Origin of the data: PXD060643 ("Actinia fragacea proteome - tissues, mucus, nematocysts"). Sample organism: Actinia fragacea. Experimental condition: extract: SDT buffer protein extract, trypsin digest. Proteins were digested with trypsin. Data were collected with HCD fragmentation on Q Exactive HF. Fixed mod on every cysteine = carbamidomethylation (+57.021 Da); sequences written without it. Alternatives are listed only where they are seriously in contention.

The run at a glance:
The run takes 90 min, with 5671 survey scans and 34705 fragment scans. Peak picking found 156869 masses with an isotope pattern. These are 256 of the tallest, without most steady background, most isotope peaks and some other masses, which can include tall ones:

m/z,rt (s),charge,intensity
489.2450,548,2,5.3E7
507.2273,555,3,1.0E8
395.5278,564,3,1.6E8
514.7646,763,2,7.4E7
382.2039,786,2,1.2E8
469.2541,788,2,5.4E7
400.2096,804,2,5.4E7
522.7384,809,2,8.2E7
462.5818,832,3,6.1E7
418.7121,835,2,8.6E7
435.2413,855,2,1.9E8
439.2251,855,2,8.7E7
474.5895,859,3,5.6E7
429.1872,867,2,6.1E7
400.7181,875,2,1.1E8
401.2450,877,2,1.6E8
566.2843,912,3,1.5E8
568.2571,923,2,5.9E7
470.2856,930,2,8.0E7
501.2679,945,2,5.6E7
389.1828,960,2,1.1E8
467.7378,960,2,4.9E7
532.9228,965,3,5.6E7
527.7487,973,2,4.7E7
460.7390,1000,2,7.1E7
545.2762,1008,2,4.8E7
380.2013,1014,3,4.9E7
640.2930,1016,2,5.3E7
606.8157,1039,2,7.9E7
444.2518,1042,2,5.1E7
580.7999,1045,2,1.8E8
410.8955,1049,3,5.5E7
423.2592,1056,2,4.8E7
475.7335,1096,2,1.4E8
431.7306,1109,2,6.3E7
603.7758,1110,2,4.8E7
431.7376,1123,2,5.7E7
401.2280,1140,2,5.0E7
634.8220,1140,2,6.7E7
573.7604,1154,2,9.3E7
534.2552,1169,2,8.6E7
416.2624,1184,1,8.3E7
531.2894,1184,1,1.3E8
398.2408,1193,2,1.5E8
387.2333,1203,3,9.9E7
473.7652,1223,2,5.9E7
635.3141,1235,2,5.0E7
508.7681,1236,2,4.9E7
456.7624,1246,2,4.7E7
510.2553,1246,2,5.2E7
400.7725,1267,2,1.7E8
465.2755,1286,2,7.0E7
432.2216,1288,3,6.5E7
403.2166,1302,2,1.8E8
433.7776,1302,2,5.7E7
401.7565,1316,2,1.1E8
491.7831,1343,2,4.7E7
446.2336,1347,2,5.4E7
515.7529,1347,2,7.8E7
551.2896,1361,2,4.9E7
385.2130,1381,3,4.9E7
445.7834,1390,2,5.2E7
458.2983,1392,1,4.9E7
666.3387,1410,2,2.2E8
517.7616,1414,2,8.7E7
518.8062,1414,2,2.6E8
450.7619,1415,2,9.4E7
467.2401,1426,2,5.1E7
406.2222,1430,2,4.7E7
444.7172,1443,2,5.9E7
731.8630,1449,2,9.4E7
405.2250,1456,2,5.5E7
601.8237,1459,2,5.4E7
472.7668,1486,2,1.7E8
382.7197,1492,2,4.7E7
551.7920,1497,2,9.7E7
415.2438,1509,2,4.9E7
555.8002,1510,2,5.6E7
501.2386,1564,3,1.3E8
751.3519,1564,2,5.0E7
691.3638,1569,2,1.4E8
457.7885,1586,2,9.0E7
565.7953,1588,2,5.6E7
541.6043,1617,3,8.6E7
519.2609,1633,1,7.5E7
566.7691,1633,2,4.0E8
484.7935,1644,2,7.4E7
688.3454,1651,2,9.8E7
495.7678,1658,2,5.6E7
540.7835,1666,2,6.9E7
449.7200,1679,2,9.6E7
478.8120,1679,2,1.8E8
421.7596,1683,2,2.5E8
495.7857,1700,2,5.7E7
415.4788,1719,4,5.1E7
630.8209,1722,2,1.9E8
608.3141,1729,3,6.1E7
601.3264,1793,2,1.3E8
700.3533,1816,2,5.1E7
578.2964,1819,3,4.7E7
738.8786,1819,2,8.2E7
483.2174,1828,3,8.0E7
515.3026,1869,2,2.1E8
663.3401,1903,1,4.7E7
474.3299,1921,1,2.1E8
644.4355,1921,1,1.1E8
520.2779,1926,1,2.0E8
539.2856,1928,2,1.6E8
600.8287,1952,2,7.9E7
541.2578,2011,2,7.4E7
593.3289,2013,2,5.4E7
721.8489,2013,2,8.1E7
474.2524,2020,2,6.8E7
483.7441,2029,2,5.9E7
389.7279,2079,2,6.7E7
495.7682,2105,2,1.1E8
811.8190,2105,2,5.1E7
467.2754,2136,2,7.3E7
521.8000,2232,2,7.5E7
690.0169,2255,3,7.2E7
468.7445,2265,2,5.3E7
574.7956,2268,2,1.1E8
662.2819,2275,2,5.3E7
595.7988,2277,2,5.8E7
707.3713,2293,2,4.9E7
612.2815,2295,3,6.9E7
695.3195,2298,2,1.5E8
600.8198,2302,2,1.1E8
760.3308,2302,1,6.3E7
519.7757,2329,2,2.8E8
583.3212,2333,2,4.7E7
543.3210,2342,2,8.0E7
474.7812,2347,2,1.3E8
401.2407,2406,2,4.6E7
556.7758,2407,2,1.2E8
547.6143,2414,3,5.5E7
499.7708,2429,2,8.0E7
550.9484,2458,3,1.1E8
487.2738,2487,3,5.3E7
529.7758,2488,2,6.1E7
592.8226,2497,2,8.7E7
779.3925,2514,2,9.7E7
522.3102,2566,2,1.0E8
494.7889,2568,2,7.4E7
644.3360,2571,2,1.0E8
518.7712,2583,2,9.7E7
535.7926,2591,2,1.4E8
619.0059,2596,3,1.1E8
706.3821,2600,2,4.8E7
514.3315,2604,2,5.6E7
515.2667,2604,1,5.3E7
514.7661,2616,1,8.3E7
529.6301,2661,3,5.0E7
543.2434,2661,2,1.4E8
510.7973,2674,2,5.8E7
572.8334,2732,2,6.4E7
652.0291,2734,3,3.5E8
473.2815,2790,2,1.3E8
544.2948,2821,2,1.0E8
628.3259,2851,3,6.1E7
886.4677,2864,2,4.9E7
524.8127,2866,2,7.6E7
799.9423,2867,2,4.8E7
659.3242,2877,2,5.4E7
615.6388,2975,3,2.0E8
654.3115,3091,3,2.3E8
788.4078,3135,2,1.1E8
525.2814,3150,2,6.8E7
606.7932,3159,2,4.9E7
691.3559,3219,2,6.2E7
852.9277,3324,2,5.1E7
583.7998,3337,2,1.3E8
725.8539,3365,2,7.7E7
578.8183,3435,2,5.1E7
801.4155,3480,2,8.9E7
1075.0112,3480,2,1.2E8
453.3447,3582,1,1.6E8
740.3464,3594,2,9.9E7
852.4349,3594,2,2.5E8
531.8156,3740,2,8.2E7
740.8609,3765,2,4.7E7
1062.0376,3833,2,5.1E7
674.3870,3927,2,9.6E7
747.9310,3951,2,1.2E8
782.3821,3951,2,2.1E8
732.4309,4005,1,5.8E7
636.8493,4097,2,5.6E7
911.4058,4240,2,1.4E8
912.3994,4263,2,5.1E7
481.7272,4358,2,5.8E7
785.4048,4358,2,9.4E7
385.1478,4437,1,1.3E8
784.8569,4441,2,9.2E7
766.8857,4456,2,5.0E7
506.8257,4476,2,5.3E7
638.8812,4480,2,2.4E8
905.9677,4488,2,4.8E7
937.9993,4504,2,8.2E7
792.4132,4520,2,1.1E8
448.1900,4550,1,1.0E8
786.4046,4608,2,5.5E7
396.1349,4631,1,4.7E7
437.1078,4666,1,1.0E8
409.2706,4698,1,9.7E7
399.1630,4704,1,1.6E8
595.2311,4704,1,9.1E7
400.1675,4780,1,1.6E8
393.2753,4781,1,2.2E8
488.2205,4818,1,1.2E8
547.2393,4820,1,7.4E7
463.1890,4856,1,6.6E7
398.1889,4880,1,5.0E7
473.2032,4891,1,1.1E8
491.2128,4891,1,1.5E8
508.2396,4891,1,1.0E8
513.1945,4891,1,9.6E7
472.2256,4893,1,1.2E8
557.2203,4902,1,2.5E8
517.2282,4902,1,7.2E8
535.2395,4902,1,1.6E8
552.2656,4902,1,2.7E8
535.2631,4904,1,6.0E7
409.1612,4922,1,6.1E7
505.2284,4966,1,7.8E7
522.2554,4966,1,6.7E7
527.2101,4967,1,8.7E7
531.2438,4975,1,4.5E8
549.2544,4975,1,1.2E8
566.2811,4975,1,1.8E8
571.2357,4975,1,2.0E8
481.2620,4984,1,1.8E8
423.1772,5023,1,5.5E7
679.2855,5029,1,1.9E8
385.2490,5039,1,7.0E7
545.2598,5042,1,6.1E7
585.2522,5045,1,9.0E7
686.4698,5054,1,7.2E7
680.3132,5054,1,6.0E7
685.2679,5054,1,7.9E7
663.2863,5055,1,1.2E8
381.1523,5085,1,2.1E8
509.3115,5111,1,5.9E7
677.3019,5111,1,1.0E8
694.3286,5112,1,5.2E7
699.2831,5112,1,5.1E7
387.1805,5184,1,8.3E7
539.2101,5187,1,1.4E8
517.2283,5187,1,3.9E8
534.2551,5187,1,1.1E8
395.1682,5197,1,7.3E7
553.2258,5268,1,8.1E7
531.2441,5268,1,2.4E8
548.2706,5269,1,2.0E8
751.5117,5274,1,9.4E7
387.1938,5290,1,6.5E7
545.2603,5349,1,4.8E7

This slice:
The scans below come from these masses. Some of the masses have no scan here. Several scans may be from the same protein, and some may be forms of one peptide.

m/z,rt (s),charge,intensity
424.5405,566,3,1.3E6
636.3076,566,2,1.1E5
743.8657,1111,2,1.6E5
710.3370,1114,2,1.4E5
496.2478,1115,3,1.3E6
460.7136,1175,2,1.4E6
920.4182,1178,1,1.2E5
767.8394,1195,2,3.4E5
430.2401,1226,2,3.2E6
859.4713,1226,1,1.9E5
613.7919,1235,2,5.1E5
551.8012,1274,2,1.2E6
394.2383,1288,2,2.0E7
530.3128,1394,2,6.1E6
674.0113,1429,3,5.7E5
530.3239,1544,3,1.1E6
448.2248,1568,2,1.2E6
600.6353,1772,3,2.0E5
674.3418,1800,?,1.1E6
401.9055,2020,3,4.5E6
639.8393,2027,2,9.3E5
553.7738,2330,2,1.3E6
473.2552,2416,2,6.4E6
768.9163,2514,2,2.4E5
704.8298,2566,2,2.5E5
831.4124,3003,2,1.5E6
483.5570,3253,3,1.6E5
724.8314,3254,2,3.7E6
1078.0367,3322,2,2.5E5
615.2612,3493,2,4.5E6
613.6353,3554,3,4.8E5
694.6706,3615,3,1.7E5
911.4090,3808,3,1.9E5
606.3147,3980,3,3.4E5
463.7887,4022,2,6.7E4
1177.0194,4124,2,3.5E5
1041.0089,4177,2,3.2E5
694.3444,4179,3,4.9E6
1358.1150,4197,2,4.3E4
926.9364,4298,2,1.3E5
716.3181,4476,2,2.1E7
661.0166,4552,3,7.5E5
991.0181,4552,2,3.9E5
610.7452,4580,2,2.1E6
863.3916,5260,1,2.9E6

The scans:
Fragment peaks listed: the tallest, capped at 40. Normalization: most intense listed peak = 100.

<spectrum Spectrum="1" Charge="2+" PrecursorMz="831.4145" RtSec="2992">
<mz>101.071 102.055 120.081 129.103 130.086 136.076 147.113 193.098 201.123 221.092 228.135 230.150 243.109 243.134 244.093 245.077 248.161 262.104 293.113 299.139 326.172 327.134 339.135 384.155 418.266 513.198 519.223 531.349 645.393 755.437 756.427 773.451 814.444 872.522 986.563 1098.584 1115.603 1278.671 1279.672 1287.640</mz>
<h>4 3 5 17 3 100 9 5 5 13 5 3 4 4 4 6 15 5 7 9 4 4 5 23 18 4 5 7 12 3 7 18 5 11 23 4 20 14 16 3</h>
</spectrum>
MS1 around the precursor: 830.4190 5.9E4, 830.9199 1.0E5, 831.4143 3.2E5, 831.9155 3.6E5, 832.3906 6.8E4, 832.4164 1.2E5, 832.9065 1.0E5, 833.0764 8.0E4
Assigned peaks:
147.113: y1
248.161: y2
418.266: y4
531.349: y5
645.393: y6
773.451: y7
872.522: y8
986.563: y9
1115.603: y10
1278.671: y11
221.092: b2
384.155: b3
129.103: y1-18
130.086: y1-17
230.150: y2-18
755.437: y7-18
756.427: y7-17
1098.584: y10-17
193.098: a2
228.135: int VQ
243.109: int QN
244.093: int EN
293.113: int YE
299.139: int YY-28
327.134: int YY
513.198: int GYYE
101.071: Q immonium
102.055: E immonium
136.076: Y immonium
1279.672: y11 13C
Proposed sequence: YGYYENVQNLGITK - confident
Source protein: Uncharacterized protein LOC116290565 (LOC116290565, A0A6P8HLJ6, Actinia tenebrosa)

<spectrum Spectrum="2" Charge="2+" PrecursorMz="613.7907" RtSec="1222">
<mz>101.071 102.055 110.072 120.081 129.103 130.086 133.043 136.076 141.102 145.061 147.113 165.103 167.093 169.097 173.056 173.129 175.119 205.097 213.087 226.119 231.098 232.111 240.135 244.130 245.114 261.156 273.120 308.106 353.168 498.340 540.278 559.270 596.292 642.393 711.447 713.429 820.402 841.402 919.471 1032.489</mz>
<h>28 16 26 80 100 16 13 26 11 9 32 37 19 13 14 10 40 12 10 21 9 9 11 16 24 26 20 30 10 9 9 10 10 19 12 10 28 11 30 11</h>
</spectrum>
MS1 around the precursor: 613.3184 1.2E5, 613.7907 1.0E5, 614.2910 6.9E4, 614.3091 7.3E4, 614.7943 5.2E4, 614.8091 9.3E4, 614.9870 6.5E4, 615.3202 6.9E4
Assigned peaks:
147.113: y1
820.402: y7
919.471: y8
308.106: b2
129.103: y1-18
130.086: y1-17
244.130: y2-18
245.114: y2-17
120.081: F immonium
133.043: C(cam) immonium
Proposed sequence: FCVTDDKVDK - likely
Source protein: Ankyrin-3-like (LOC116290152, A0A6P8H994, Actinia tenebrosa), if the peptide is right

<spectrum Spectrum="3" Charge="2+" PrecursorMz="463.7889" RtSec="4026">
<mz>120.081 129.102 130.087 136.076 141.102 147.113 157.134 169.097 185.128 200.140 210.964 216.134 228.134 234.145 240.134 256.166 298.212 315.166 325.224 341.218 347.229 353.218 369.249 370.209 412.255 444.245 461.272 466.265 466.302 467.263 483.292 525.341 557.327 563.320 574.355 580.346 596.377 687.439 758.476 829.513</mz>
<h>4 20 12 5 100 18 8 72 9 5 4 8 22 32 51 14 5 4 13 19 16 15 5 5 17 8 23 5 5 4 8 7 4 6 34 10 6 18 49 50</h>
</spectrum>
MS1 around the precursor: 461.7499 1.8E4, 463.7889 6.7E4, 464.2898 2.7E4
Assigned peaks:
147.113: y1
234.145: y2
347.229: y3
461.272: y4
574.355: y5
687.439: y6
758.476: y7
829.513: y8
169.097: b2
240.134: b3
353.218: b4
466.302: b5
580.346: b6
129.102: y1-18
130.087: y1-17
216.134: y2-18
444.245: y4-17
557.327: y5-17
563.320: b6-17
141.102: a2
325.224: a4
157.134: int AI-28
185.128: int AI
200.140: int LN-28
228.134: int LN
256.166: int AAI
298.212: int AIL
315.166: int NLS
341.218: int ILN
369.249: int AAIL
412.255: int AILN
Proposed sequence: PAAILNLSK - confident
Source protein: Uncharacterized protein LOC116290565 (LOC116290565, A0A6P8HLJ6, Actinia tenebrosa)

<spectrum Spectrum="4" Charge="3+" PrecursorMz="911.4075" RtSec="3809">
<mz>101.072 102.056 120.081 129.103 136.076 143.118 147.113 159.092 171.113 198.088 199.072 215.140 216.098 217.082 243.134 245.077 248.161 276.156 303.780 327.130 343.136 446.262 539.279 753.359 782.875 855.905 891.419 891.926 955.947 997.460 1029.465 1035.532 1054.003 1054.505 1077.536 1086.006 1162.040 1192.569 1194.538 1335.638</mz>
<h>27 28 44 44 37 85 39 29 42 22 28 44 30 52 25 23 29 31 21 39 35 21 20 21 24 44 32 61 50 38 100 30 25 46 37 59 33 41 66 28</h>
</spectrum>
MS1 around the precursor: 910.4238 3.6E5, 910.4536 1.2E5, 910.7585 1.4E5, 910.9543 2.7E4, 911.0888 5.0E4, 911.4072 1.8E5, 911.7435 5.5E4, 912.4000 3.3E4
Assigned peaks:
147.113: y1
248.161: y2
539.279: y10^2
1192.569: y11
855.905: y15^2
891.419: y16^2
955.947: y17^2
1029.465: y18^2
1086.006: y19^2
216.098: b3
129.103: y1-18
997.460: y18-64^2
1054.003: y19-64^2
198.088: b3-18
327.130: b4-18
101.072: a2
199.072: int SE-18
215.140: int IT
217.082: int SE
243.134: int EI
102.056: E immonium
120.081: F immonium
159.092: W immonium
891.926: y16^2 13C
1054.505: y19-64^2 13C
Proposed sequence: AGSESEIM(+15.99)EAFNAWDSEGRGEITTK isolated at M+1 - probable
Source protein: Calmodulin-like protein 12 (LOC116305655, A0A6P8IVY0, Actinia tenebrosa)

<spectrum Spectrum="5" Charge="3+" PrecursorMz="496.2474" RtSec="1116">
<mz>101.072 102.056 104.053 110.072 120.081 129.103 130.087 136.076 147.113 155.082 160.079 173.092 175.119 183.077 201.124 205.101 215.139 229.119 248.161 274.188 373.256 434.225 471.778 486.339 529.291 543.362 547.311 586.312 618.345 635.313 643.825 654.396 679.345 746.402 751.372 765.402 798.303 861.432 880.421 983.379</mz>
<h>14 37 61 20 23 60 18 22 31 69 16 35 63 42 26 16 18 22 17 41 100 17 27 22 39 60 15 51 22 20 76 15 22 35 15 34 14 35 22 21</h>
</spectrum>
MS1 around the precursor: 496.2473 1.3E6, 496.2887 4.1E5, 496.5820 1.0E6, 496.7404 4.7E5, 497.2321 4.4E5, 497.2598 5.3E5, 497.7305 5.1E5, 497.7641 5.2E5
Assigned peaks:
175.119: y1
274.188: y2
373.256: y3
486.339: y4
543.362: y5
471.778: y8^2
529.291: y9^2
586.312: y10^2
643.825: y11^2
679.345: y12^2
654.396: y6-17
635.313: y11-17^2
183.077: b2-18
798.303: b7-18
983.379: b9-18
102.056: a1
173.092: a2
101.072: Q immonium
Proposed sequence: EADNDRDQGLVVR - confident
Source protein: Uncharacterized protein LOC116290565 (LOC116290565, A0A6P8HLJ6, Actinia tenebrosa)

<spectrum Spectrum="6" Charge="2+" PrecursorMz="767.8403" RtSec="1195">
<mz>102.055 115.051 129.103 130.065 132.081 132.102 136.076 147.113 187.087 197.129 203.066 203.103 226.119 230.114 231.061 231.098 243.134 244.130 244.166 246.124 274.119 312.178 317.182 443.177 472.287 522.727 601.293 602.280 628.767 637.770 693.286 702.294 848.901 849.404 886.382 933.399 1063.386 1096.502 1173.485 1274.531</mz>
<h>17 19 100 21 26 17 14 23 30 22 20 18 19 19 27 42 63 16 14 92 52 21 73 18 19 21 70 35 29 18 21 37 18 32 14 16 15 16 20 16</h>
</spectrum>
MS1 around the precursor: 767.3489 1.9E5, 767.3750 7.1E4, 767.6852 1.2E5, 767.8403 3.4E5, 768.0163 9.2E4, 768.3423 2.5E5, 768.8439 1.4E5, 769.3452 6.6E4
Assigned peaks:
132.102: y1
933.399: y8
231.061: b2
602.280: b5
522.727: b9^2
1173.485: b10
1274.531: b11
637.770: b11^2
702.294: b12^2
243.134: y2-18
628.767: b11-18^2
693.286: b12-18^2
203.066: a2
443.177: int PETD
102.055: E immonium
Proposed sequence: DDDKKPETDETEI - confident
Source protein: Ankyrin-3-like (LOC116290152, A0A6P8H994, Actinia tenebrosa)

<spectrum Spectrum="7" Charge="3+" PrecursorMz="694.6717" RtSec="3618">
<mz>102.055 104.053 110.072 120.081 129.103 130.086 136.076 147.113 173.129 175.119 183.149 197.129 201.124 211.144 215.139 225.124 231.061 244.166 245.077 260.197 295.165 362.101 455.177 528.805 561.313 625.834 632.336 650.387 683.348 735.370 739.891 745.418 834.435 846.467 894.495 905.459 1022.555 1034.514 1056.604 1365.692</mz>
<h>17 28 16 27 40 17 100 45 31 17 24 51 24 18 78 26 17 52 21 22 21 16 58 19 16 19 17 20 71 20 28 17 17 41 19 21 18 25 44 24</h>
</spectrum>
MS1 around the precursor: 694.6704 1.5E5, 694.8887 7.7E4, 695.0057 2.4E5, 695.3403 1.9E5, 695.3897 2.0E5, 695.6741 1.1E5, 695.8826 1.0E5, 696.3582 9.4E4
Assigned peaks:
147.113: y1
260.197: y2
650.387: y6
1022.555: y9
561.313: y10^2
625.834: y11^2
1365.692: y12
683.348: y12^2
739.891: y13^2
129.103: y1-18
130.086: y1-17
225.124: b2-18
455.177: b4-18
102.055: a1
215.139: a2
231.061: int DD
245.077: int N(+0.98)E
362.101: int DDM
104.053: M immonium
136.076: Y immonium
Proposed sequence: ELDDMIN(+0.98)EVDKEGLGYIK - probable
Source protein: Calmodulin-like protein 12 (LOC116305655, A0A6P8IVY0, Actinia tenebrosa)

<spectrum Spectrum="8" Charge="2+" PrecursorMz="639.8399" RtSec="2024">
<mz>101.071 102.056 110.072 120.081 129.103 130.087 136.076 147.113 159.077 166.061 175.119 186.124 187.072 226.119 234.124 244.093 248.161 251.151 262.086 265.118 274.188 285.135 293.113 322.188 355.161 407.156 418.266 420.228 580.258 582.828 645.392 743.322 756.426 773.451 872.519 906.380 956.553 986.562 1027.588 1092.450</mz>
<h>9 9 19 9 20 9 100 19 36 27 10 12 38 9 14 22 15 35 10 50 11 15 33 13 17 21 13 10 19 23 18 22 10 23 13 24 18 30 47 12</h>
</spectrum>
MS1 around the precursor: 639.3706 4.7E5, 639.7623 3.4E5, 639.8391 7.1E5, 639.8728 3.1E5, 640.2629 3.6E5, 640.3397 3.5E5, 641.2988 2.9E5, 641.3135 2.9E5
Relative to scan 1, this peptide measures about 383.15 Da lighter. The peaks in common include scan 1's y1, y2, y4, y6, y7, y8 and y9.
Assigned peaks:
147.113: y1
248.161: y2
418.266: y4
645.392: y6
773.451: y7
872.519: y8
986.562: y9
293.113: b2
407.156: b3
129.103: y1-18
130.087: y1-17
756.426: y7-17
265.118: a2
244.093: int EN
101.071: Q immonium
102.056: E immonium
136.076: Y immonium
Proposed sequence: YENVQNLGITK - confident
Source protein: Uncharacterized protein LOC116290565 (LOC116290565, A0A6P8HLJ6, Actinia tenebrosa)

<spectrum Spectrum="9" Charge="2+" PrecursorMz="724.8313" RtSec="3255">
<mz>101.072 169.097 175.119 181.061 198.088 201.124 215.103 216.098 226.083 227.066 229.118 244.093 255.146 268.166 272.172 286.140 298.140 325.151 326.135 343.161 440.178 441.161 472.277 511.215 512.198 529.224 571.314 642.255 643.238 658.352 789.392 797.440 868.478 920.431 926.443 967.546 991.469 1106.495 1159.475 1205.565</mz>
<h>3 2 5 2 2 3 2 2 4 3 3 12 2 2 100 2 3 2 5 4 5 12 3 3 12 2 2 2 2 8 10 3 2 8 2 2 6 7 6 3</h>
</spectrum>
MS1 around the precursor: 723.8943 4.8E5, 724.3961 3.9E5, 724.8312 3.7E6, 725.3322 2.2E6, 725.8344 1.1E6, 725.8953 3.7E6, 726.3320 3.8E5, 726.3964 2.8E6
Assigned peaks:
175.119: y1
272.172: y2
571.314: y5
658.352: y6
789.392: y7
920.431: y8
991.469: y9
1106.495: y10
1205.565: y11
244.093: b2
343.161: b3
529.224: b5
255.146: y2-17
226.083: b2-18
227.066: b2-17
325.151: b3-18
326.135: b3-17
440.178: b4-18
441.161: b4-17
511.215: b5-18
512.198: b5-17
642.255: b6-18
643.238: b6-17
1159.475: b11-18
101.072: a1
216.098: a2
201.124: int SL
215.103: int DV
286.140: int VDA
Proposed sequence: QDVDAMMSLADPR - confident
Source protein: Calmodulin-like protein 12 (LOC116305655, A0A6P8IVY0, Actinia tenebrosa)

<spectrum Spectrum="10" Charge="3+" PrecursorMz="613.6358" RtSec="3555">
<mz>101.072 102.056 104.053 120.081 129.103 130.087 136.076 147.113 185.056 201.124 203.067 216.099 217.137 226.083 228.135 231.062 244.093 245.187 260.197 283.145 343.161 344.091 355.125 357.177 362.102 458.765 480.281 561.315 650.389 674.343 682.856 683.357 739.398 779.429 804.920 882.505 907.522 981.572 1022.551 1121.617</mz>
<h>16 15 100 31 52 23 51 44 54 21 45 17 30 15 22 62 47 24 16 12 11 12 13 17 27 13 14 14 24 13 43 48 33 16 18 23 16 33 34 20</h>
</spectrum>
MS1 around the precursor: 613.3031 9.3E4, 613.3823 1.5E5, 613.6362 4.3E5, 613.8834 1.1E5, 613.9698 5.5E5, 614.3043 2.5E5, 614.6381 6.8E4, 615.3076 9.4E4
Compared with scan 7, this peptide measures about 243.11 Da lighter. Shared peaks include scan 7's y1, y2, y6, y9 and y10^2.
Assigned peaks:
147.113: y1
260.197: y2
480.281: y4
650.389: y6
779.429: y7
907.522: y8
1022.551: y9
1121.617: y10
561.315: y10^2
682.856: y12^2
739.398: y13^2
804.920: y14^2
231.062: b2
362.102: b3
129.103: y1-18
130.087: y1-17
674.343: y12-17^2
344.091: b3-18
203.067: a2
216.099: int NE-28
226.083: int NE-18
228.135: int IN
244.093: int NE
343.161: int NEV
357.177: int INE
102.056: E immonium
104.053: M immonium
136.076: Y immonium
683.357: y12^2 13C
Proposed sequence: DDMINEVDKEGLGYIK - confident
Source protein: Calmodulin-like protein 12 (LOC116305655, A0A6P8IVY0, Actinia tenebrosa)

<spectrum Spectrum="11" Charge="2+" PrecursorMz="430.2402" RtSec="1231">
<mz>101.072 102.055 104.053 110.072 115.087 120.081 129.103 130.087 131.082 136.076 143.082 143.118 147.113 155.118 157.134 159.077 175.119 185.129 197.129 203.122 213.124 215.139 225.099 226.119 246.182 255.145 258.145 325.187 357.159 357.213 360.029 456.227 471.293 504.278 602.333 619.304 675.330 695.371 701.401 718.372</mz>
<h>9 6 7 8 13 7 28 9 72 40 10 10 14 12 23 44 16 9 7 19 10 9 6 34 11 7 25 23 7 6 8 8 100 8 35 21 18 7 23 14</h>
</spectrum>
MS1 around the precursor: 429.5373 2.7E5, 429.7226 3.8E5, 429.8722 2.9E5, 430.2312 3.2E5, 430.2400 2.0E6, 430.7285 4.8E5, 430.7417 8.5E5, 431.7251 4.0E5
Assigned peaks:
147.113: y1
246.182: y2
471.293: y4
602.333: y5
701.401: y6
159.077: b2
258.145: b3
129.103: y1-18
130.087: y1-17
357.213: y3-17
131.082: a2
226.119: int PQ
325.187: int PQV
357.159: int MPQ
456.227: int VMPQ
101.072: Q immonium
104.053: M immonium
Proposed sequence: SAVMPQVK - confident
Source protein: Ankyrin-3-like (LOC116290152, A0A6P8H994, Actinia tenebrosa)

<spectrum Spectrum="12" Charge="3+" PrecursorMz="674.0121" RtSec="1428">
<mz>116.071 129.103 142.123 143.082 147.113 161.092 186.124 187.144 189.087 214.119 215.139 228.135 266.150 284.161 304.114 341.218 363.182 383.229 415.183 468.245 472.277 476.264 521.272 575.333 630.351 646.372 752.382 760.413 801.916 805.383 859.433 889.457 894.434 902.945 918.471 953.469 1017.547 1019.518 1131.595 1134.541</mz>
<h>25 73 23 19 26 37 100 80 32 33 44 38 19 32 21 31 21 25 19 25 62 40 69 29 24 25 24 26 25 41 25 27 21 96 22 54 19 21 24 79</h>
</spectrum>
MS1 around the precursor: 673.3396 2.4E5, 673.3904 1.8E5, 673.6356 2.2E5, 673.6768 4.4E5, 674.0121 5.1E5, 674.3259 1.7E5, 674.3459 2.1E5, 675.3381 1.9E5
Assigned peaks:
363.182: y3
476.264: y4
575.333: y5
646.372: y6
760.413: y7
889.457: y8
1017.547: y9
1131.595: y10
630.351: y11^2
752.382: y13^2
801.916: y14^2
859.433: y15^2
902.945: y16^2
953.469: y17^2
215.139: b2
284.161: b3-18
187.144: a2
161.092: int TS-28
189.087: int TS
304.114: int TSD
Proposed sequence: ITSDVEDKNKENAVIMGR isolated at M+1 - confident
Source protein: dihydrofolate reductase (LOC116293457, A0A6P8HK35, Actinia tenebrosa)

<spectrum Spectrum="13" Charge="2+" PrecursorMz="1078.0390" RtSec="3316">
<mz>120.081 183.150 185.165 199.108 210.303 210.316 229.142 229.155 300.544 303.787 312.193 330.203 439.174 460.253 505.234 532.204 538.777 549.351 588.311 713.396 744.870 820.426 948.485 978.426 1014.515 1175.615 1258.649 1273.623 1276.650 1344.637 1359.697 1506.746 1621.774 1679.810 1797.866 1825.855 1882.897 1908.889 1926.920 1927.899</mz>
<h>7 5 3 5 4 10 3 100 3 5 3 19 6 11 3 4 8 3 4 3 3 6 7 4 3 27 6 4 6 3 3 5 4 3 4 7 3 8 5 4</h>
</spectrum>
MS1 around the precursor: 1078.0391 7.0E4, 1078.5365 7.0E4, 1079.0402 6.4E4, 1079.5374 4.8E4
Assigned peaks:
229.155: y2
330.203: y3
820.426: b8
948.485: b9
538.777: b10^2
1175.615: b11
588.311: b11^2
1276.650: b12
1506.746: b14
1621.774: b15
1825.855: b17
1926.920: b18
312.193: y3-18
1258.649: b12-18
1359.697: b13-18
744.870: b14-18^2
1908.889: b18-18
185.165: a2
1797.866: a17
199.108: int TP
120.081: F immonium
Proposed sequence: VLLNHGGEQQVTTEDGFTPI - probable
Source protein: Ankyrin-3-like (LOC116290152, A0A6P8H994, Actinia tenebrosa)

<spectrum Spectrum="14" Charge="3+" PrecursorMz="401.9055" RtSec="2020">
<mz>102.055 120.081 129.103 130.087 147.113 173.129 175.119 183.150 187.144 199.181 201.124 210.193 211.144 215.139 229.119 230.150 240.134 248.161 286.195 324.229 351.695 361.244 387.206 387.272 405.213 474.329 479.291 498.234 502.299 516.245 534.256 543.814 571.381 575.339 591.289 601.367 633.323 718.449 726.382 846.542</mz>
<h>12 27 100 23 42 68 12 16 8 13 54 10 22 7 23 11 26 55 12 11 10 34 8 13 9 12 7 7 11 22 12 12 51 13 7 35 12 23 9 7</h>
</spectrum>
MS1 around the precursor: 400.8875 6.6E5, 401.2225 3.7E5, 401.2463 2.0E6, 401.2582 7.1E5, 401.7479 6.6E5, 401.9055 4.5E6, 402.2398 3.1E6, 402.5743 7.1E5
Assigned peaks:
147.113: y1
248.161: y2
361.244: y3
474.329: y4
571.381: y5
286.195: y5^2
718.449: y6
846.542: y7
229.119: b2
633.323: b5
129.103: y1-18
130.087: y1-17
230.150: y2-18
479.291: y8-18^2
543.814: y9-18^2
201.124: a2
183.150: int PI-28
187.144: int IT-28
211.144: int PI
215.139: int IT
324.229: int PII
387.206: int EKF-18
405.213: int EKF
534.256: int EEKF
102.055: E immonium
120.081: F immonium
Proposed sequence: VEEKFPIITK - confident
Source protein: Uncharacterized protein LOC116290565 (LOC116290565, A0A6P8HLJ6, Actinia tenebrosa)

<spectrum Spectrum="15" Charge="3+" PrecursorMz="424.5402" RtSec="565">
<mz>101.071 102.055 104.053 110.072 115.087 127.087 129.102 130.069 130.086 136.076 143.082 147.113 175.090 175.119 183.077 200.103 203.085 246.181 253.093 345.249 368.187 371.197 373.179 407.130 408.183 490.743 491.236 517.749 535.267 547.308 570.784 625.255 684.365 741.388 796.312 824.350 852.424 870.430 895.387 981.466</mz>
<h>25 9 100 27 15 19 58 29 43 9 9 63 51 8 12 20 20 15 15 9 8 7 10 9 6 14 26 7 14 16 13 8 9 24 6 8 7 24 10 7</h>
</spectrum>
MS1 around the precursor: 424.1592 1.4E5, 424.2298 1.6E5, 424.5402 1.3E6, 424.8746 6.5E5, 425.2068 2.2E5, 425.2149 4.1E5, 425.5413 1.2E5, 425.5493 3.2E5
Assigned peaks:
147.113: y1
246.181: y2
345.249: y3
547.308: y5
684.365: y6
741.388: y7
371.197: y7^2
870.430: y8
535.267: y10^2
570.784: y11^2
203.085: b2
129.102: y1-18
130.086: y1-17
852.424: y8-18
981.466: y9-17
490.743: y9-18^2
491.236: y9-17^2
175.090: a2
115.087: int AA-28
143.082: int AA
200.103: int AQ
101.071: Q immonium
102.055: E immonium
104.053: M immonium
110.072: H immonium
Proposed sequence: MAAQEGHSDVVK - confident
Source protein: Ankyrin-3-like (LOC116290152, A0A6P8H994, Actinia tenebrosa)

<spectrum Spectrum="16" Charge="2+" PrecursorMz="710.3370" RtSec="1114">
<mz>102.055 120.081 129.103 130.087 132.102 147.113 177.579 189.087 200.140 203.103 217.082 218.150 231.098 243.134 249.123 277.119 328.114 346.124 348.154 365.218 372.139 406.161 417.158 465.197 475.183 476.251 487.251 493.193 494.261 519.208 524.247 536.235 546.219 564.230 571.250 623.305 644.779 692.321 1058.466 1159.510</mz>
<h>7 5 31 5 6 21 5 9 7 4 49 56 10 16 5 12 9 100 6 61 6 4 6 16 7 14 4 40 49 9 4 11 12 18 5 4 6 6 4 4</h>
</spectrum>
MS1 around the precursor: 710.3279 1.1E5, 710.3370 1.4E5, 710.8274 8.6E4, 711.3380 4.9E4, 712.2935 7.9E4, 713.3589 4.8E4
Relative to scan 6, this peptide measures about 115.01 Da lighter. The peaks in common include scan 6's y1. Shifted by that mass, divided by the ion's charge: scan 6's b10 to 1058.466 (b9 here), b11 to 1159.510 (b10 here), b12^2 to 644.779 (b11^2 here).
Assigned peaks:
132.102: y1
487.251: b4
1058.466: b9
1159.510: b10
644.779: b11^2
243.134: y2-18
571.250: b10-18^2
102.055: E immonium
Proposed sequence: DDKKPETDETEI - possible
Source protein: Ankyrin-3-like (LOC116290152, A0A6P8H994, Actinia tenebrosa), if the peptide is right

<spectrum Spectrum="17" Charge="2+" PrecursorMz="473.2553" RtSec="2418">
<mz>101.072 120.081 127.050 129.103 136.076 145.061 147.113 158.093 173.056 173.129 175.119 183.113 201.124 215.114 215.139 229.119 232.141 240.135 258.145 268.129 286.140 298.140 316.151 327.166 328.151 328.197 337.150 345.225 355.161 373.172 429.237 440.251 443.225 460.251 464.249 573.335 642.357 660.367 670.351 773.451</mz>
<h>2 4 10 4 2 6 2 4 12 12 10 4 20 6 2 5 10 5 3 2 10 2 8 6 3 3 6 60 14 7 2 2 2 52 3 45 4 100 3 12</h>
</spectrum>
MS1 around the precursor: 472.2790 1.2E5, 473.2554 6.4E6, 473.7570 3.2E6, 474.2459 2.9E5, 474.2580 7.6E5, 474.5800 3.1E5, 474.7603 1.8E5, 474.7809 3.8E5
Assigned peaks:
175.119: y1
232.141: y2
345.225: y3
460.251: y4
573.335: y5
660.367: y6
773.451: y7
173.056: b2
286.140: b3
373.172: b4
158.093: y1-17
215.114: y2-17
328.197: y3-17
443.225: y4-17
642.357: y6-18
268.129: b3-18
355.161: b4-18
145.061: a2
258.145: a3
464.249: prec-18^2
173.129: int LS-28
183.113: int LS-18
201.124: int LS
229.119: int DL
298.140: int DLS-18
316.151: int DLS
429.237: int DLSI
Proposed sequence: GDLSIDIGR - confident
Source protein: Nucleoside diphosphate kinase (LOC116297553, A0A6P8IAB7, Actinia tenebrosa)

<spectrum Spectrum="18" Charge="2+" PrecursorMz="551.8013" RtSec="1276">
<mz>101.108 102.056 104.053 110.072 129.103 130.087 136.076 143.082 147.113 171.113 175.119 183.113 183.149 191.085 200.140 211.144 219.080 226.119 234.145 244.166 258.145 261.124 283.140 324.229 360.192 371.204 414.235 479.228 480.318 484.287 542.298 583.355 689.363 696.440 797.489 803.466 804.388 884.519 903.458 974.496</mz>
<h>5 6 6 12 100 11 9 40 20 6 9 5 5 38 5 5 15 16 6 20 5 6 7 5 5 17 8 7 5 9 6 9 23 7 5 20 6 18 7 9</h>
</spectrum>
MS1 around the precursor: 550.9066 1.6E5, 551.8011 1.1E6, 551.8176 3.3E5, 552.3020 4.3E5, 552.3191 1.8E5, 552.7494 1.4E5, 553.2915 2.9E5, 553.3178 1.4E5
Assigned peaks:
147.113: y1
479.228: y4
689.363: y6
804.388: y7
903.458: y8
974.496: y9
200.140: b2
414.235: b4
129.103: y1-18
130.087: y1-17
261.124: y2-17
183.113: b2-17
101.108: a1
104.053: M immonium
Proposed sequence: KAVDPLSNMK - confident
Source protein: Uncharacterized protein LOC116290565 (LOC116290565, A0A6P8HLJ6, Actinia tenebrosa)
Further peaks fit a co-eluting peptide: SMSTLVIHSK/2 at m/z 551.80, with b2 219.080, y2 234.145, y3 371.204, y4 484.287, y5 583.355, y6 696.440, y7 797.489, y8 884.519

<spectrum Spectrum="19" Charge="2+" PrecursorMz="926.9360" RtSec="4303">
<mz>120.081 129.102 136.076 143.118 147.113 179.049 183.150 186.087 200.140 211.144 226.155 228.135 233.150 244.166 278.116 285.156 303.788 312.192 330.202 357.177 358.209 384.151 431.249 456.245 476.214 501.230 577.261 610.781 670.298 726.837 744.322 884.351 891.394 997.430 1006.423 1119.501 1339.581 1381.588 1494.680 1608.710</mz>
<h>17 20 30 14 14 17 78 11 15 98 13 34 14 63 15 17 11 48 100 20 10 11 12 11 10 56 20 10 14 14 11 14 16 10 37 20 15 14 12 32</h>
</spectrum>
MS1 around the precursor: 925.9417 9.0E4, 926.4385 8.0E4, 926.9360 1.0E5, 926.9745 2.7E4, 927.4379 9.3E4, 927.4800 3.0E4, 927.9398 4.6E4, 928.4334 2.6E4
Assigned peaks:
233.150: y2
330.202: y3
431.249: y4
577.261: b5
891.394: b7
1006.423: b8
1119.501: b9
312.192: y3-18
357.177: int QDI
476.214: int PSYQ
136.076: Y immonium
Proposed sequence: TPSYQWQDITDSTPLT - probable
Source protein: Ankyrin-3-like (LOC116290152, A0A6P8H994, Actinia tenebrosa)

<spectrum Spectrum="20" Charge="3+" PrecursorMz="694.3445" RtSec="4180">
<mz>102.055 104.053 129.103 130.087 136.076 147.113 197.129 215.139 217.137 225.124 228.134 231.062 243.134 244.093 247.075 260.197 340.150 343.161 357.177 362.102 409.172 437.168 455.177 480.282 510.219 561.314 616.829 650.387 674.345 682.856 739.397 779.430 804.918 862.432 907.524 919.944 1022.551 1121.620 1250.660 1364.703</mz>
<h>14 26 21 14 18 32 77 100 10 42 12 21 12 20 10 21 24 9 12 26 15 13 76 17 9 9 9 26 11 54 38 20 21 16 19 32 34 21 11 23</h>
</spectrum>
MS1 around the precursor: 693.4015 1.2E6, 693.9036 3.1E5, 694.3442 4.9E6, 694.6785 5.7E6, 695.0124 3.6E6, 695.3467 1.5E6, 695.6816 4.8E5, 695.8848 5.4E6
Compared with scan 7, the neutral mass is about 0.98 Da lighter. Shared peaks include that scan's y1, y2, y6, y9 and y10^2. Moved by the same mass, divided by the ion's charge: scan 7's y12 to 1364.703, y12^2 to 682.856, y13^2 to 739.397.
Assigned peaks:
147.113: y1
260.197: y2
480.282: y4
650.387: y6
779.430: y7
907.524: y8
1022.551: y9
1121.620: y10
561.314: y10^2
1250.660: y11
1364.703: y12
682.856: y12^2
739.397: y13^2
804.918: y14^2
862.432: y15^2
919.944: y16^2
243.134: b2
129.103: y1-18
130.087: y1-17
616.829: y11-18^2
674.345: y12-17^2
225.124: b2-18
340.150: b3-18
455.177: b4-18
102.055: a1
215.139: a2
228.134: int IN
231.062: int DD
244.093: int NE
247.075: int DM
343.161: int NEV
357.177: int INE
362.102: int DDM
104.053: M immonium
136.076: Y immonium
Proposed sequence: ELDDMINEVDKEGLGYIK - confident
Source protein: Calmodulin-like protein 12 (LOC116305655, A0A6P8IVY0, Actinia tenebrosa)

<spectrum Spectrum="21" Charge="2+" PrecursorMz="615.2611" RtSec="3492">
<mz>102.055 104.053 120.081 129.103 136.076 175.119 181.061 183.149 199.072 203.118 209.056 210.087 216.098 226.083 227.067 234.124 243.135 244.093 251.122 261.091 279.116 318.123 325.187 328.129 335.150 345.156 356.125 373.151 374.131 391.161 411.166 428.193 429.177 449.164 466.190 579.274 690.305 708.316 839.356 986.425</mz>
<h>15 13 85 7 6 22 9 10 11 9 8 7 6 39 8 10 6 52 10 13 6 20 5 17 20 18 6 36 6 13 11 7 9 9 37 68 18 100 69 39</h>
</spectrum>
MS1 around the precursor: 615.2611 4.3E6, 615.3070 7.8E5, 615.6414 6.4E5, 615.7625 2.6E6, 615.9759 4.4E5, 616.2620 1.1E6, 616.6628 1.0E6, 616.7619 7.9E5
Assigned peaks:
175.119: y1
335.150: y2
466.190: y3
579.274: y4
708.316: y5
839.356: y6
986.425: y7
244.093: b2
391.161: b3
318.123: y2-17
449.164: y3-17
690.305: y5-18
226.083: b2-18
227.067: b2-17
373.151: b3-18
374.131: b3-17
102.055: a1
216.098: a2
243.135: int EL
251.122: int FM-28
261.091: int ME
279.116: int FM
104.053: M immonium
120.081: F immonium
Proposed sequence: ENFMELMCR - confident
Source protein: Calmodulin-like protein 12 (LOC116305655, A0A6P8IVY0, Actinia tenebrosa)

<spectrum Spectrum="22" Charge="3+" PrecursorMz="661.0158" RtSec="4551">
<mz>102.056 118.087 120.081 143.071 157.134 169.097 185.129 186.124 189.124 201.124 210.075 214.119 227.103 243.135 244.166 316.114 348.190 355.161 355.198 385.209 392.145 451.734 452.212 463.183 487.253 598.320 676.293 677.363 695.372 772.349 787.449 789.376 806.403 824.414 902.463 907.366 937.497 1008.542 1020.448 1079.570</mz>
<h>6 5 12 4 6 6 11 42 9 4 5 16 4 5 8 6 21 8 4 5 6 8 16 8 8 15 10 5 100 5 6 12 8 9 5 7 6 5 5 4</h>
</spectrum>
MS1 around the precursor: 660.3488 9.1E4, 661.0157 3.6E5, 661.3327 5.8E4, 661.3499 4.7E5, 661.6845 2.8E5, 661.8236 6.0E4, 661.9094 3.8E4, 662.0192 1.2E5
Assigned peaks:
244.166: y2
598.320: y5
695.372: y6
348.190: y6^2
824.414: y7
937.497: y8
1008.542: y9
1079.570: y10
214.119: b2
676.293: b6
789.376: b7
902.463: b8
355.198: y3-17
677.363: y6-18
806.403: y7-18
772.349: b7-17
186.124: a2
157.134: int AI-28
185.129: int AI
227.103: int EP
243.135: int LE
316.114: int DEA
355.161: int PEQ
385.209: int AALE
392.145: int FDE
452.212: int PPEQ
463.183: int FDEA
102.056: E immonium
120.081: F immonium
Proposed sequence: NVFDEAILAALEPPEQPK - confident
Source protein: Cdc42 homolog (LOC116303859, A0A6P8IQH7, Actinia tenebrosa)

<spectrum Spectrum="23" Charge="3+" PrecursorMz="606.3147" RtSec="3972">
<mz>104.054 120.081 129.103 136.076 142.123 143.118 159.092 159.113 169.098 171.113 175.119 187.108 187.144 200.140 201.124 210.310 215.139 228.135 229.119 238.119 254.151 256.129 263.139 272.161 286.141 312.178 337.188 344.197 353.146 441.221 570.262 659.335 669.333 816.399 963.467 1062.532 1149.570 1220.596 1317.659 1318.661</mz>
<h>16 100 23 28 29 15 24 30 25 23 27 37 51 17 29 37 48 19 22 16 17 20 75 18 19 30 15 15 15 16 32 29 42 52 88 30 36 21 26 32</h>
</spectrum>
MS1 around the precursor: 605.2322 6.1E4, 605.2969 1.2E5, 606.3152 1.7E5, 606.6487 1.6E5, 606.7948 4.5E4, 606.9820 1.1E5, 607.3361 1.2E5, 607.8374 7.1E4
Assigned peaks:
175.119: y1
312.178: y2
441.221: y3
570.262: y4
669.333: y5
816.399: y6
963.467: y7
1062.532: y8
1149.570: y9
1220.596: y10
1317.659: y11
659.335: y11^2
215.139: b2
272.161: b3
254.151: b3-18
187.144: a2
143.118: int GL-28
159.113: int SV-28
169.098: int PA
171.113: int GL
187.108: int SV
201.124: int LD-28
229.119: int LD
238.119: int PAS-18
256.129: int PAS
286.141: int GLD
120.081: F immonium
1318.661: y11 13C
Proposed sequence: ITGLDPASVFFVEEHR - confident
Source protein: Pancreatic lipase-related protein 2-like isoform X1 (LOC116291758, A0A6P8HG68, Actinia tenebrosa)

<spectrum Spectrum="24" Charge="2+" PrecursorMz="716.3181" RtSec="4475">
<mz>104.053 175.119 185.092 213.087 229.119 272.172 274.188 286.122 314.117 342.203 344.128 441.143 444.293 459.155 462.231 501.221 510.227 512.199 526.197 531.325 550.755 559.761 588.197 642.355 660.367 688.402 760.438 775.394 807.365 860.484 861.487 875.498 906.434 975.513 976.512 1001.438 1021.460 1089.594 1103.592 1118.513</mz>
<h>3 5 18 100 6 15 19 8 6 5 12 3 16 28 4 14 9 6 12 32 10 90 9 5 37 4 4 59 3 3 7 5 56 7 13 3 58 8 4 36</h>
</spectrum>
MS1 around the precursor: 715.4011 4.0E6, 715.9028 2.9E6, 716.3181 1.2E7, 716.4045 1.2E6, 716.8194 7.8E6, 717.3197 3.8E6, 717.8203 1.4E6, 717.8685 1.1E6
Relative to scan 9, this peptide measures about 17.03 Da lighter. Shared peaks include scan 9's y1 and y2. Moved by the same mass: scan 9's b5 to 512.199.
Assigned peaks:
175.119: y1
272.172: y2
512.199: b5
104.053: M immonium
Proposed sequence: (-17.03)-QDVDAMMSLADPR - probable
Source protein: Calmodulin-like protein 12 (LOC116305655, A0A6P8IVY0, Actinia tenebrosa)

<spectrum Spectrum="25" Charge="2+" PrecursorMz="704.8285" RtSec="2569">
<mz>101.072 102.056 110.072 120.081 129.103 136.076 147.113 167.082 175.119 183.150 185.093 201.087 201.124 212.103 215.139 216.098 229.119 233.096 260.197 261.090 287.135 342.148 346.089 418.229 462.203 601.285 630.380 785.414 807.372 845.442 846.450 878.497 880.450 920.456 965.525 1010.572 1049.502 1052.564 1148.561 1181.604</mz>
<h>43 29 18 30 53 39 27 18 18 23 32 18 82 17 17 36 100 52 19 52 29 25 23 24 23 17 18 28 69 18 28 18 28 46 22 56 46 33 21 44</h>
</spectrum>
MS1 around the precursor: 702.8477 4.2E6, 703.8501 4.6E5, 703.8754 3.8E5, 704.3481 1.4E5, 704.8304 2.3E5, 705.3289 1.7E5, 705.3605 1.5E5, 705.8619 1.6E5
Assigned peaks:
147.113: y1
260.197: y2
807.372: y7
920.456: y8
1049.502: y9
1148.561: y10
261.090: b2
129.103: y1-18
342.148: b3-18
102.056: a1
233.096: a2
Proposed sequence: EMVEITDDSELK - confident
Source protein: Ankyrin-3-like (LOC116290152, A0A6P8H994, Actinia tenebrosa)

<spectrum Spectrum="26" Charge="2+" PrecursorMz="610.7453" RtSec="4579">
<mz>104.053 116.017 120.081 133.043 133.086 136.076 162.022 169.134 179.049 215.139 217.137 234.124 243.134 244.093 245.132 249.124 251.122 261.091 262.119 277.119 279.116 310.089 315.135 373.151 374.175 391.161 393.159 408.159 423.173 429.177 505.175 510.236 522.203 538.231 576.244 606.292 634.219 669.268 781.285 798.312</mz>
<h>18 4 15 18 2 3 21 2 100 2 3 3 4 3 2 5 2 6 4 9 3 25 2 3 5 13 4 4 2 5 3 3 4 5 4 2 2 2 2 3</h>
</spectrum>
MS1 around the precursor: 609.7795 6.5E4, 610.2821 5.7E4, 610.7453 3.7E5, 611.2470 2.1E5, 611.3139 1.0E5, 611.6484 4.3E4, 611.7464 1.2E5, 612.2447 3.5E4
Assigned peaks:
179.049: y1
310.089: y2
423.173: y3
277.119: b2
391.161: b3
538.231: b4
669.268: b5
798.312: b6
373.151: b3-18
781.285: b6-17
249.124: a2
510.236: a4
215.139: int EL-28
217.137: int LM-28
234.124: int NF-28
243.134: int EL
244.093: int EN
245.132: int LM
251.122: int FM-28
261.091: int ME
262.119: int NF
279.116: int FM
374.175: int MEL
393.159: int NFM
408.159: int FME
522.203: int ENFM
104.053: M immonium
120.081: F immonium
133.043: C(cam) immonium
Proposed sequence: FENFMELMC - confident
Source protein: Calmodulin-like protein 12 (LOC116305655, A0A6P8IVY0, Actinia tenebrosa)

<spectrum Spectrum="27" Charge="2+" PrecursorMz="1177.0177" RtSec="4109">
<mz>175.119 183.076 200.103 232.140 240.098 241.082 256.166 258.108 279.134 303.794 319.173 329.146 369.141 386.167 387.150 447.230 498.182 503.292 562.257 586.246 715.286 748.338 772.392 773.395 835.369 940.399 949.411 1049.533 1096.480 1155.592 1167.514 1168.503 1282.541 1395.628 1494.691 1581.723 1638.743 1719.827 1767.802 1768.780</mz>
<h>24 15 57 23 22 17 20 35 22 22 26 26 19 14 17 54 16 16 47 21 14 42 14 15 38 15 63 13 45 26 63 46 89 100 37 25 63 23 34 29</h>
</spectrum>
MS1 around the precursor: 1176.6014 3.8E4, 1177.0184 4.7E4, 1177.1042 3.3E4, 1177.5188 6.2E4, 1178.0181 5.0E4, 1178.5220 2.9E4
Assigned peaks:
175.119: y1
232.140: y2
319.173: y3
447.230: y4
562.257: y5
748.338: y6
835.369: y7
949.411: y8
1096.480: y9
1167.514: y10
1282.541: y11
1395.628: y12
1494.691: y13
1581.723: y14
1638.743: y15
1767.802: y16
200.103: b2
329.146: b3
586.246: b5
715.286: b6
183.076: b2-17
940.399: b9-18
1168.503: prec-17^2
240.098: int QE-18
258.108: int QE
369.141: int EQE-18
386.167: int QEQ
387.150: int EQE
Proposed sequence: AQEQEEGSVLDAFNSWDQSGR - confident
Source protein: Calmodulin-like protein 12 (LOC116305655, A0A6P8IVY0, Actinia tenebrosa)

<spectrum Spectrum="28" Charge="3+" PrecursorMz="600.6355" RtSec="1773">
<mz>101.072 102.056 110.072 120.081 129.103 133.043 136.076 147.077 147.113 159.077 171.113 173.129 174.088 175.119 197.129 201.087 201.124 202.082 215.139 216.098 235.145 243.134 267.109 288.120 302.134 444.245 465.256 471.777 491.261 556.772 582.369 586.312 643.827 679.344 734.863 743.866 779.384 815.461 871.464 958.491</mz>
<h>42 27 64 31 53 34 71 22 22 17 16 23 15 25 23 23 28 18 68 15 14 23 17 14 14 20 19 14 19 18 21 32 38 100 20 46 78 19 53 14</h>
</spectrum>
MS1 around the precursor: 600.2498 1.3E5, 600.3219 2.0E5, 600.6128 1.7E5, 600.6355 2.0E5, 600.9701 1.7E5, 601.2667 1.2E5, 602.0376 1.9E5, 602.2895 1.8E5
Against scan 5, the neutral mass is about 313.16 Da heavier. Recurring here: that scan's y1, y8^2, y10^2, y11^2 and y12^2.
Assigned peaks:
175.119: y1
471.777: y8^2
586.312: y10^2
643.827: y11^2
679.344: y12^2
743.866: y13^2
779.384: y14^2
243.134: b2
734.863: y13-18^2
102.056: a1
215.139: a2
101.072: Q immonium
Proposed sequence: ELAEADNDRDQGLVVR - probable
Source protein: Uncharacterized protein LOC116290565 (LOC116290565, A0A6P8HLJ6, Actinia tenebrosa)

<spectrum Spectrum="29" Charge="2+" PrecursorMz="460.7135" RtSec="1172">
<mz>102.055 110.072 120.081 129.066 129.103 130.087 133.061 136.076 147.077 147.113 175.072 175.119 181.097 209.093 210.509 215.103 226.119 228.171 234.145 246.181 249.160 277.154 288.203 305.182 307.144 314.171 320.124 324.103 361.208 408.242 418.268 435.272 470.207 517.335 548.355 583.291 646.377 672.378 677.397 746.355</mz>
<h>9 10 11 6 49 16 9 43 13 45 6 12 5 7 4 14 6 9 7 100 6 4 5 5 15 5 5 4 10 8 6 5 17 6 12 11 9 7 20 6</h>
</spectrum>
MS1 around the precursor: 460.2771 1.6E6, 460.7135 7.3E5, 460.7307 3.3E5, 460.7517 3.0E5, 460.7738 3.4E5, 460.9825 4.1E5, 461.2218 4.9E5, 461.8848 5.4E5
Assigned peaks:
147.113: y1
307.144: y2
470.207: y3
583.291: y4
746.355: y5
175.072: b2
129.103: y1-18
130.087: y1-17
320.124: b3-18
147.077: a2
136.076: Y immonium
Proposed sequence: SSYLYCK - confident
Source protein: Fibulin-1-like (LOC116298500, A0A6P8IBI9, Actinia tenebrosa)

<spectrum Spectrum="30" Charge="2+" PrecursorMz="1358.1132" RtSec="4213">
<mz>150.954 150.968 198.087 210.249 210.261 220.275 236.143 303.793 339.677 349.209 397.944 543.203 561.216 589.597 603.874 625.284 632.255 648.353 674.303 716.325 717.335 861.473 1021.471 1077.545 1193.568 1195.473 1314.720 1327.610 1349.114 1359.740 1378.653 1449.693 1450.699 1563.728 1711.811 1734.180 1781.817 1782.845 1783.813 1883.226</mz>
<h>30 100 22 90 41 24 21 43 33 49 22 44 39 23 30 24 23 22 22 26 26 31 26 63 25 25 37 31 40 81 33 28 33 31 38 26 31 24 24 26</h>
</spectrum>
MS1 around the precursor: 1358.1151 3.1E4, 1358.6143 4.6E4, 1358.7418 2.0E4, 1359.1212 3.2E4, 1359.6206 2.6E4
Assigned peaks:
349.209: y3
648.353: y6
861.473: y8
1077.545: y10
1378.653: y12
1449.693: y13
1563.728: y14
1781.817: y16
1021.471: y18^2
561.216: b6
674.303: b7
198.087: b3-18
543.203: b6-18
1349.114: prec-18^2
1450.699: y13 13C
Proposed sequence: AGSESEIMEAFNAWDSEGRGEITTK - probable
Source protein: Calmodulin-like protein 12 (LOC116305655, A0A6P8IVY0, Actinia tenebrosa)

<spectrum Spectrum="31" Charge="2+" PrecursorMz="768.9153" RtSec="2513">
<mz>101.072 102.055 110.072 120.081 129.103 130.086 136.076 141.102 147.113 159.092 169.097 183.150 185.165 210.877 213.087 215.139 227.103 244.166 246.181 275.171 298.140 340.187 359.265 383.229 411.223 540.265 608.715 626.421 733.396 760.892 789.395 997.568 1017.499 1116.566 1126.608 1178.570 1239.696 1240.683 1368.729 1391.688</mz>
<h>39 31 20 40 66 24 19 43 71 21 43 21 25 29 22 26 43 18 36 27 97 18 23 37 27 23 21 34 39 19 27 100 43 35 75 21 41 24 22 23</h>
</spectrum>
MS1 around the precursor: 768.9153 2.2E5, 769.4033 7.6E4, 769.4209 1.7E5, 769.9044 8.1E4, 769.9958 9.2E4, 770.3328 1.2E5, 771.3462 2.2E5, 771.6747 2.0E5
Assigned peaks: no ion series assigned
Proposed sequence: unassigned

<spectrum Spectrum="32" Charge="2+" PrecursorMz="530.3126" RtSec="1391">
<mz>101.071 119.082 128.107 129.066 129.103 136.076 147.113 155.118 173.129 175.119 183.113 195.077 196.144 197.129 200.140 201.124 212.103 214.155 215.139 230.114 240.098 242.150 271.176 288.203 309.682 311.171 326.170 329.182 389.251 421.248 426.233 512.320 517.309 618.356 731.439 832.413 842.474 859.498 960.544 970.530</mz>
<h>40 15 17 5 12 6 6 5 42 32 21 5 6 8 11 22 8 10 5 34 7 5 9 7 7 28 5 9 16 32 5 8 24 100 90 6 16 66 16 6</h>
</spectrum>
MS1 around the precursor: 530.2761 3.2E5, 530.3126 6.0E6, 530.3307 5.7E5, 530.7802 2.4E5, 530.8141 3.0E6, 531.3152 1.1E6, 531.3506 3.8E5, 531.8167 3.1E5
Assigned peaks:
175.119: y1
288.203: y2
389.251: y3
517.309: y4
618.356: y5
309.682: y5^2
731.439: y6
859.498: y7
960.544: y8
201.124: b2
329.182: b3
271.176: y2-17
842.474: y7-17
421.248: y7-18^2
183.113: b2-18
311.171: b3-18
173.129: a2
197.129: int IT-18
212.103: int TQ-18
214.155: int QI-28
215.139: int IT
230.114: int TQ
242.150: int QI
101.071: Q immonium
Proposed sequence: VTQITQTIR - confident
Source protein: Ankyrin-3-like (LOC116290152, A0A6P8H994, Actinia tenebrosa)

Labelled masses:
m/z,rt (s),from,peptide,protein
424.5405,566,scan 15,MAAQEGHSDVVK,Ankyrin-3-like (A0A6P8H994)
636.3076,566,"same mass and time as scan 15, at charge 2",MAAQEGHSDVVK,Ankyrin-3-like (A0A6P8H994)
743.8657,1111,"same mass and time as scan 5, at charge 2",EADNDRDQGLVVR,Uncharacterized protein LOC116290565 (A0A6P8HLJ6)
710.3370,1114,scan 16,DDKKPETDETEI (uncertain),"Ankyrin-3-like (A0A6P8H994), if the peptide is right"
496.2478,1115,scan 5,EADNDRDQGLVVR,Uncharacterized protein LOC116290565 (A0A6P8HLJ6)
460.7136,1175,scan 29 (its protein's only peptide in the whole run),SSYLYCK,Fibulin-1-like (A0A6P8IBI9) (rests on one peptide)
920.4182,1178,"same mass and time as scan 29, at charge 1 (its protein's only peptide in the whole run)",SSYLYCK,Fibulin-1-like (A0A6P8IBI9) (rests on one peptide)
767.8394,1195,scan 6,DDDKKPETDETEI,Ankyrin-3-like (A0A6P8H994)
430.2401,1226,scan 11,SAVMPQVK,Ankyrin-3-like (A0A6P8H994)
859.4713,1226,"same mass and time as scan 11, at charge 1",SAVMPQVK,Ankyrin-3-like (A0A6P8H994)
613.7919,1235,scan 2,FCVTDDKVDK (uncertain),"Ankyrin-3-like (A0A6P8H994), if the peptide is right"
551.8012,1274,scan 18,KAVDPLSNMK,Uncharacterized protein LOC116290565 (A0A6P8HLJ6)
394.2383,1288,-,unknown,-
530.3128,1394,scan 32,VTQITQTIR,Ankyrin-3-like (A0A6P8H994)
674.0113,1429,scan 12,ITSDVEDKNKENAVIMGR isolated at M+1,dihydrofolate reductase (A0A6P8HK35)
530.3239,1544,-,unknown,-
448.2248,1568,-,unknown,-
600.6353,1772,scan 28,ELAEADNDRDQGLVVR,Uncharacterized protein LOC116290565 (A0A6P8HLJ6)
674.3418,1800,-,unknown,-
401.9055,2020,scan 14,VEEKFPIITK,Uncharacterized protein LOC116290565 (A0A6P8HLJ6)
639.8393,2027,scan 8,YENVQNLGITK,Uncharacterized protein LOC116290565 (A0A6P8HLJ6)
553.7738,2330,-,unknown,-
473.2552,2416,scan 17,GDLSIDIGR,Nucleoside diphosphate kinase (A0A6P8IAB7)
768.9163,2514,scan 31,unknown,-
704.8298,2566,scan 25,EMVEITDDSELK,Ankyrin-3-like (A0A6P8H994)
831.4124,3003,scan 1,YGYYENVQNLGITK,Uncharacterized protein LOC116290565 (A0A6P8HLJ6)
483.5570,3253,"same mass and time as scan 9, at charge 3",QDVDAMMSLADPR,Calmodulin-like protein 12 (A0A6P8IVY0)
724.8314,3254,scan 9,QDVDAMMSLADPR,Calmodulin-like protein 12 (A0A6P8IVY0)
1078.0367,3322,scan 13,VLLNHGGEQQVTTEDGFTPI,Ankyrin-3-like (A0A6P8H994)
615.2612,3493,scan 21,ENFMELMCR,Calmodulin-like protein 12 (A0A6P8IVY0)
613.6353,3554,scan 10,DDMINEVDKEGLGYIK,Calmodulin-like protein 12 (A0A6P8IVY0)
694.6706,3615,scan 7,ELDDMIN(+0.98)EVDKEGLGYIK,Calmodulin-like protein 12 (A0A6P8IVY0)
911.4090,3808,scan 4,AGSESEIM(+15.99)EAFNAWDSEGRGEITTK isolated at M+1,Calmodulin-like protein 12 (A0A6P8IVY0)
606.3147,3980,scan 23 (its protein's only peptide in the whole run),ITGLDPASVFFVEEHR,Pancreatic lipase-related protein 2-like isoform X1 (A0A6P8HG68) (rests on one peptide)
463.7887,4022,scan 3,PAAILNLSK,Uncharacterized protein LOC116290565 (A0A6P8HLJ6)
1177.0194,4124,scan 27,AQEQEEGSVLDAFNSWDQSGR,Calmodulin-like protein 12 (A0A6P8IVY0)
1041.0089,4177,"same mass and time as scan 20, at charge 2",ELDDMINEVDKEGLGYIK,Calmodulin-like protein 12 (A0A6P8IVY0)
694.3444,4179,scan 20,ELDDMINEVDKEGLGYIK,Calmodulin-like protein 12 (A0A6P8IVY0)
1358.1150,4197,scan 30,AGSESEIMEAFNAWDSEGRGEITTK,Calmodulin-like protein 12 (A0A6P8IVY0)
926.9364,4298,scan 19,TPSYQWQDITDSTPLT,Ankyrin-3-like (A0A6P8H994)
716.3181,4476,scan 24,(-17.03)-QDVDAMMSLADPR,Calmodulin-like protein 12 (A0A6P8IVY0)
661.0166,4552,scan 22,NVFDEAILAALEPPEQPK,Cdc42 homolog (A0A6P8IQH7)
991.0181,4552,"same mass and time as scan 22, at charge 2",NVFDEAILAALEPPEQPK,Cdc42 homolog (A0A6P8IQH7)
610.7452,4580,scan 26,FENFMELMC,Calmodulin-like protein 12 (A0A6P8IVY0)
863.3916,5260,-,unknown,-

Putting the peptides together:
- Scans 1, 3, 5, 8, 14, 18 and 28: 7 peptides of Uncharacterized protein LOC116290565 (LOC116290565, A0A6P8HLJ6, Actinia tenebrosa). These scans cover residues 113-122, 140-153, 186-201 and 290-308 of its 371 residues.
- Scans 4, 7, 9, 10, 20, 21, 24, 26, 27 and 30: 7 peptides of Calmodulin-like protein 12 (LOC116305655, A0A6P8IVY0, Actinia tenebrosa). These scans cover residues 80-100, 229-256, 260-284 and 300-312 of its 327 residues.
- Scans 6, 11, 13, 15, 19, 25 and 32: 7 peptides of Ankyrin-3-like (LOC116290152, A0A6P8H994, Actinia tenebrosa). These scans cover residues 117-148, 789-797, 854-865, 1122-1129, 1217-1232 and 1615-1627 of its 1627 residues. Scans 2 and 16 may belong here too.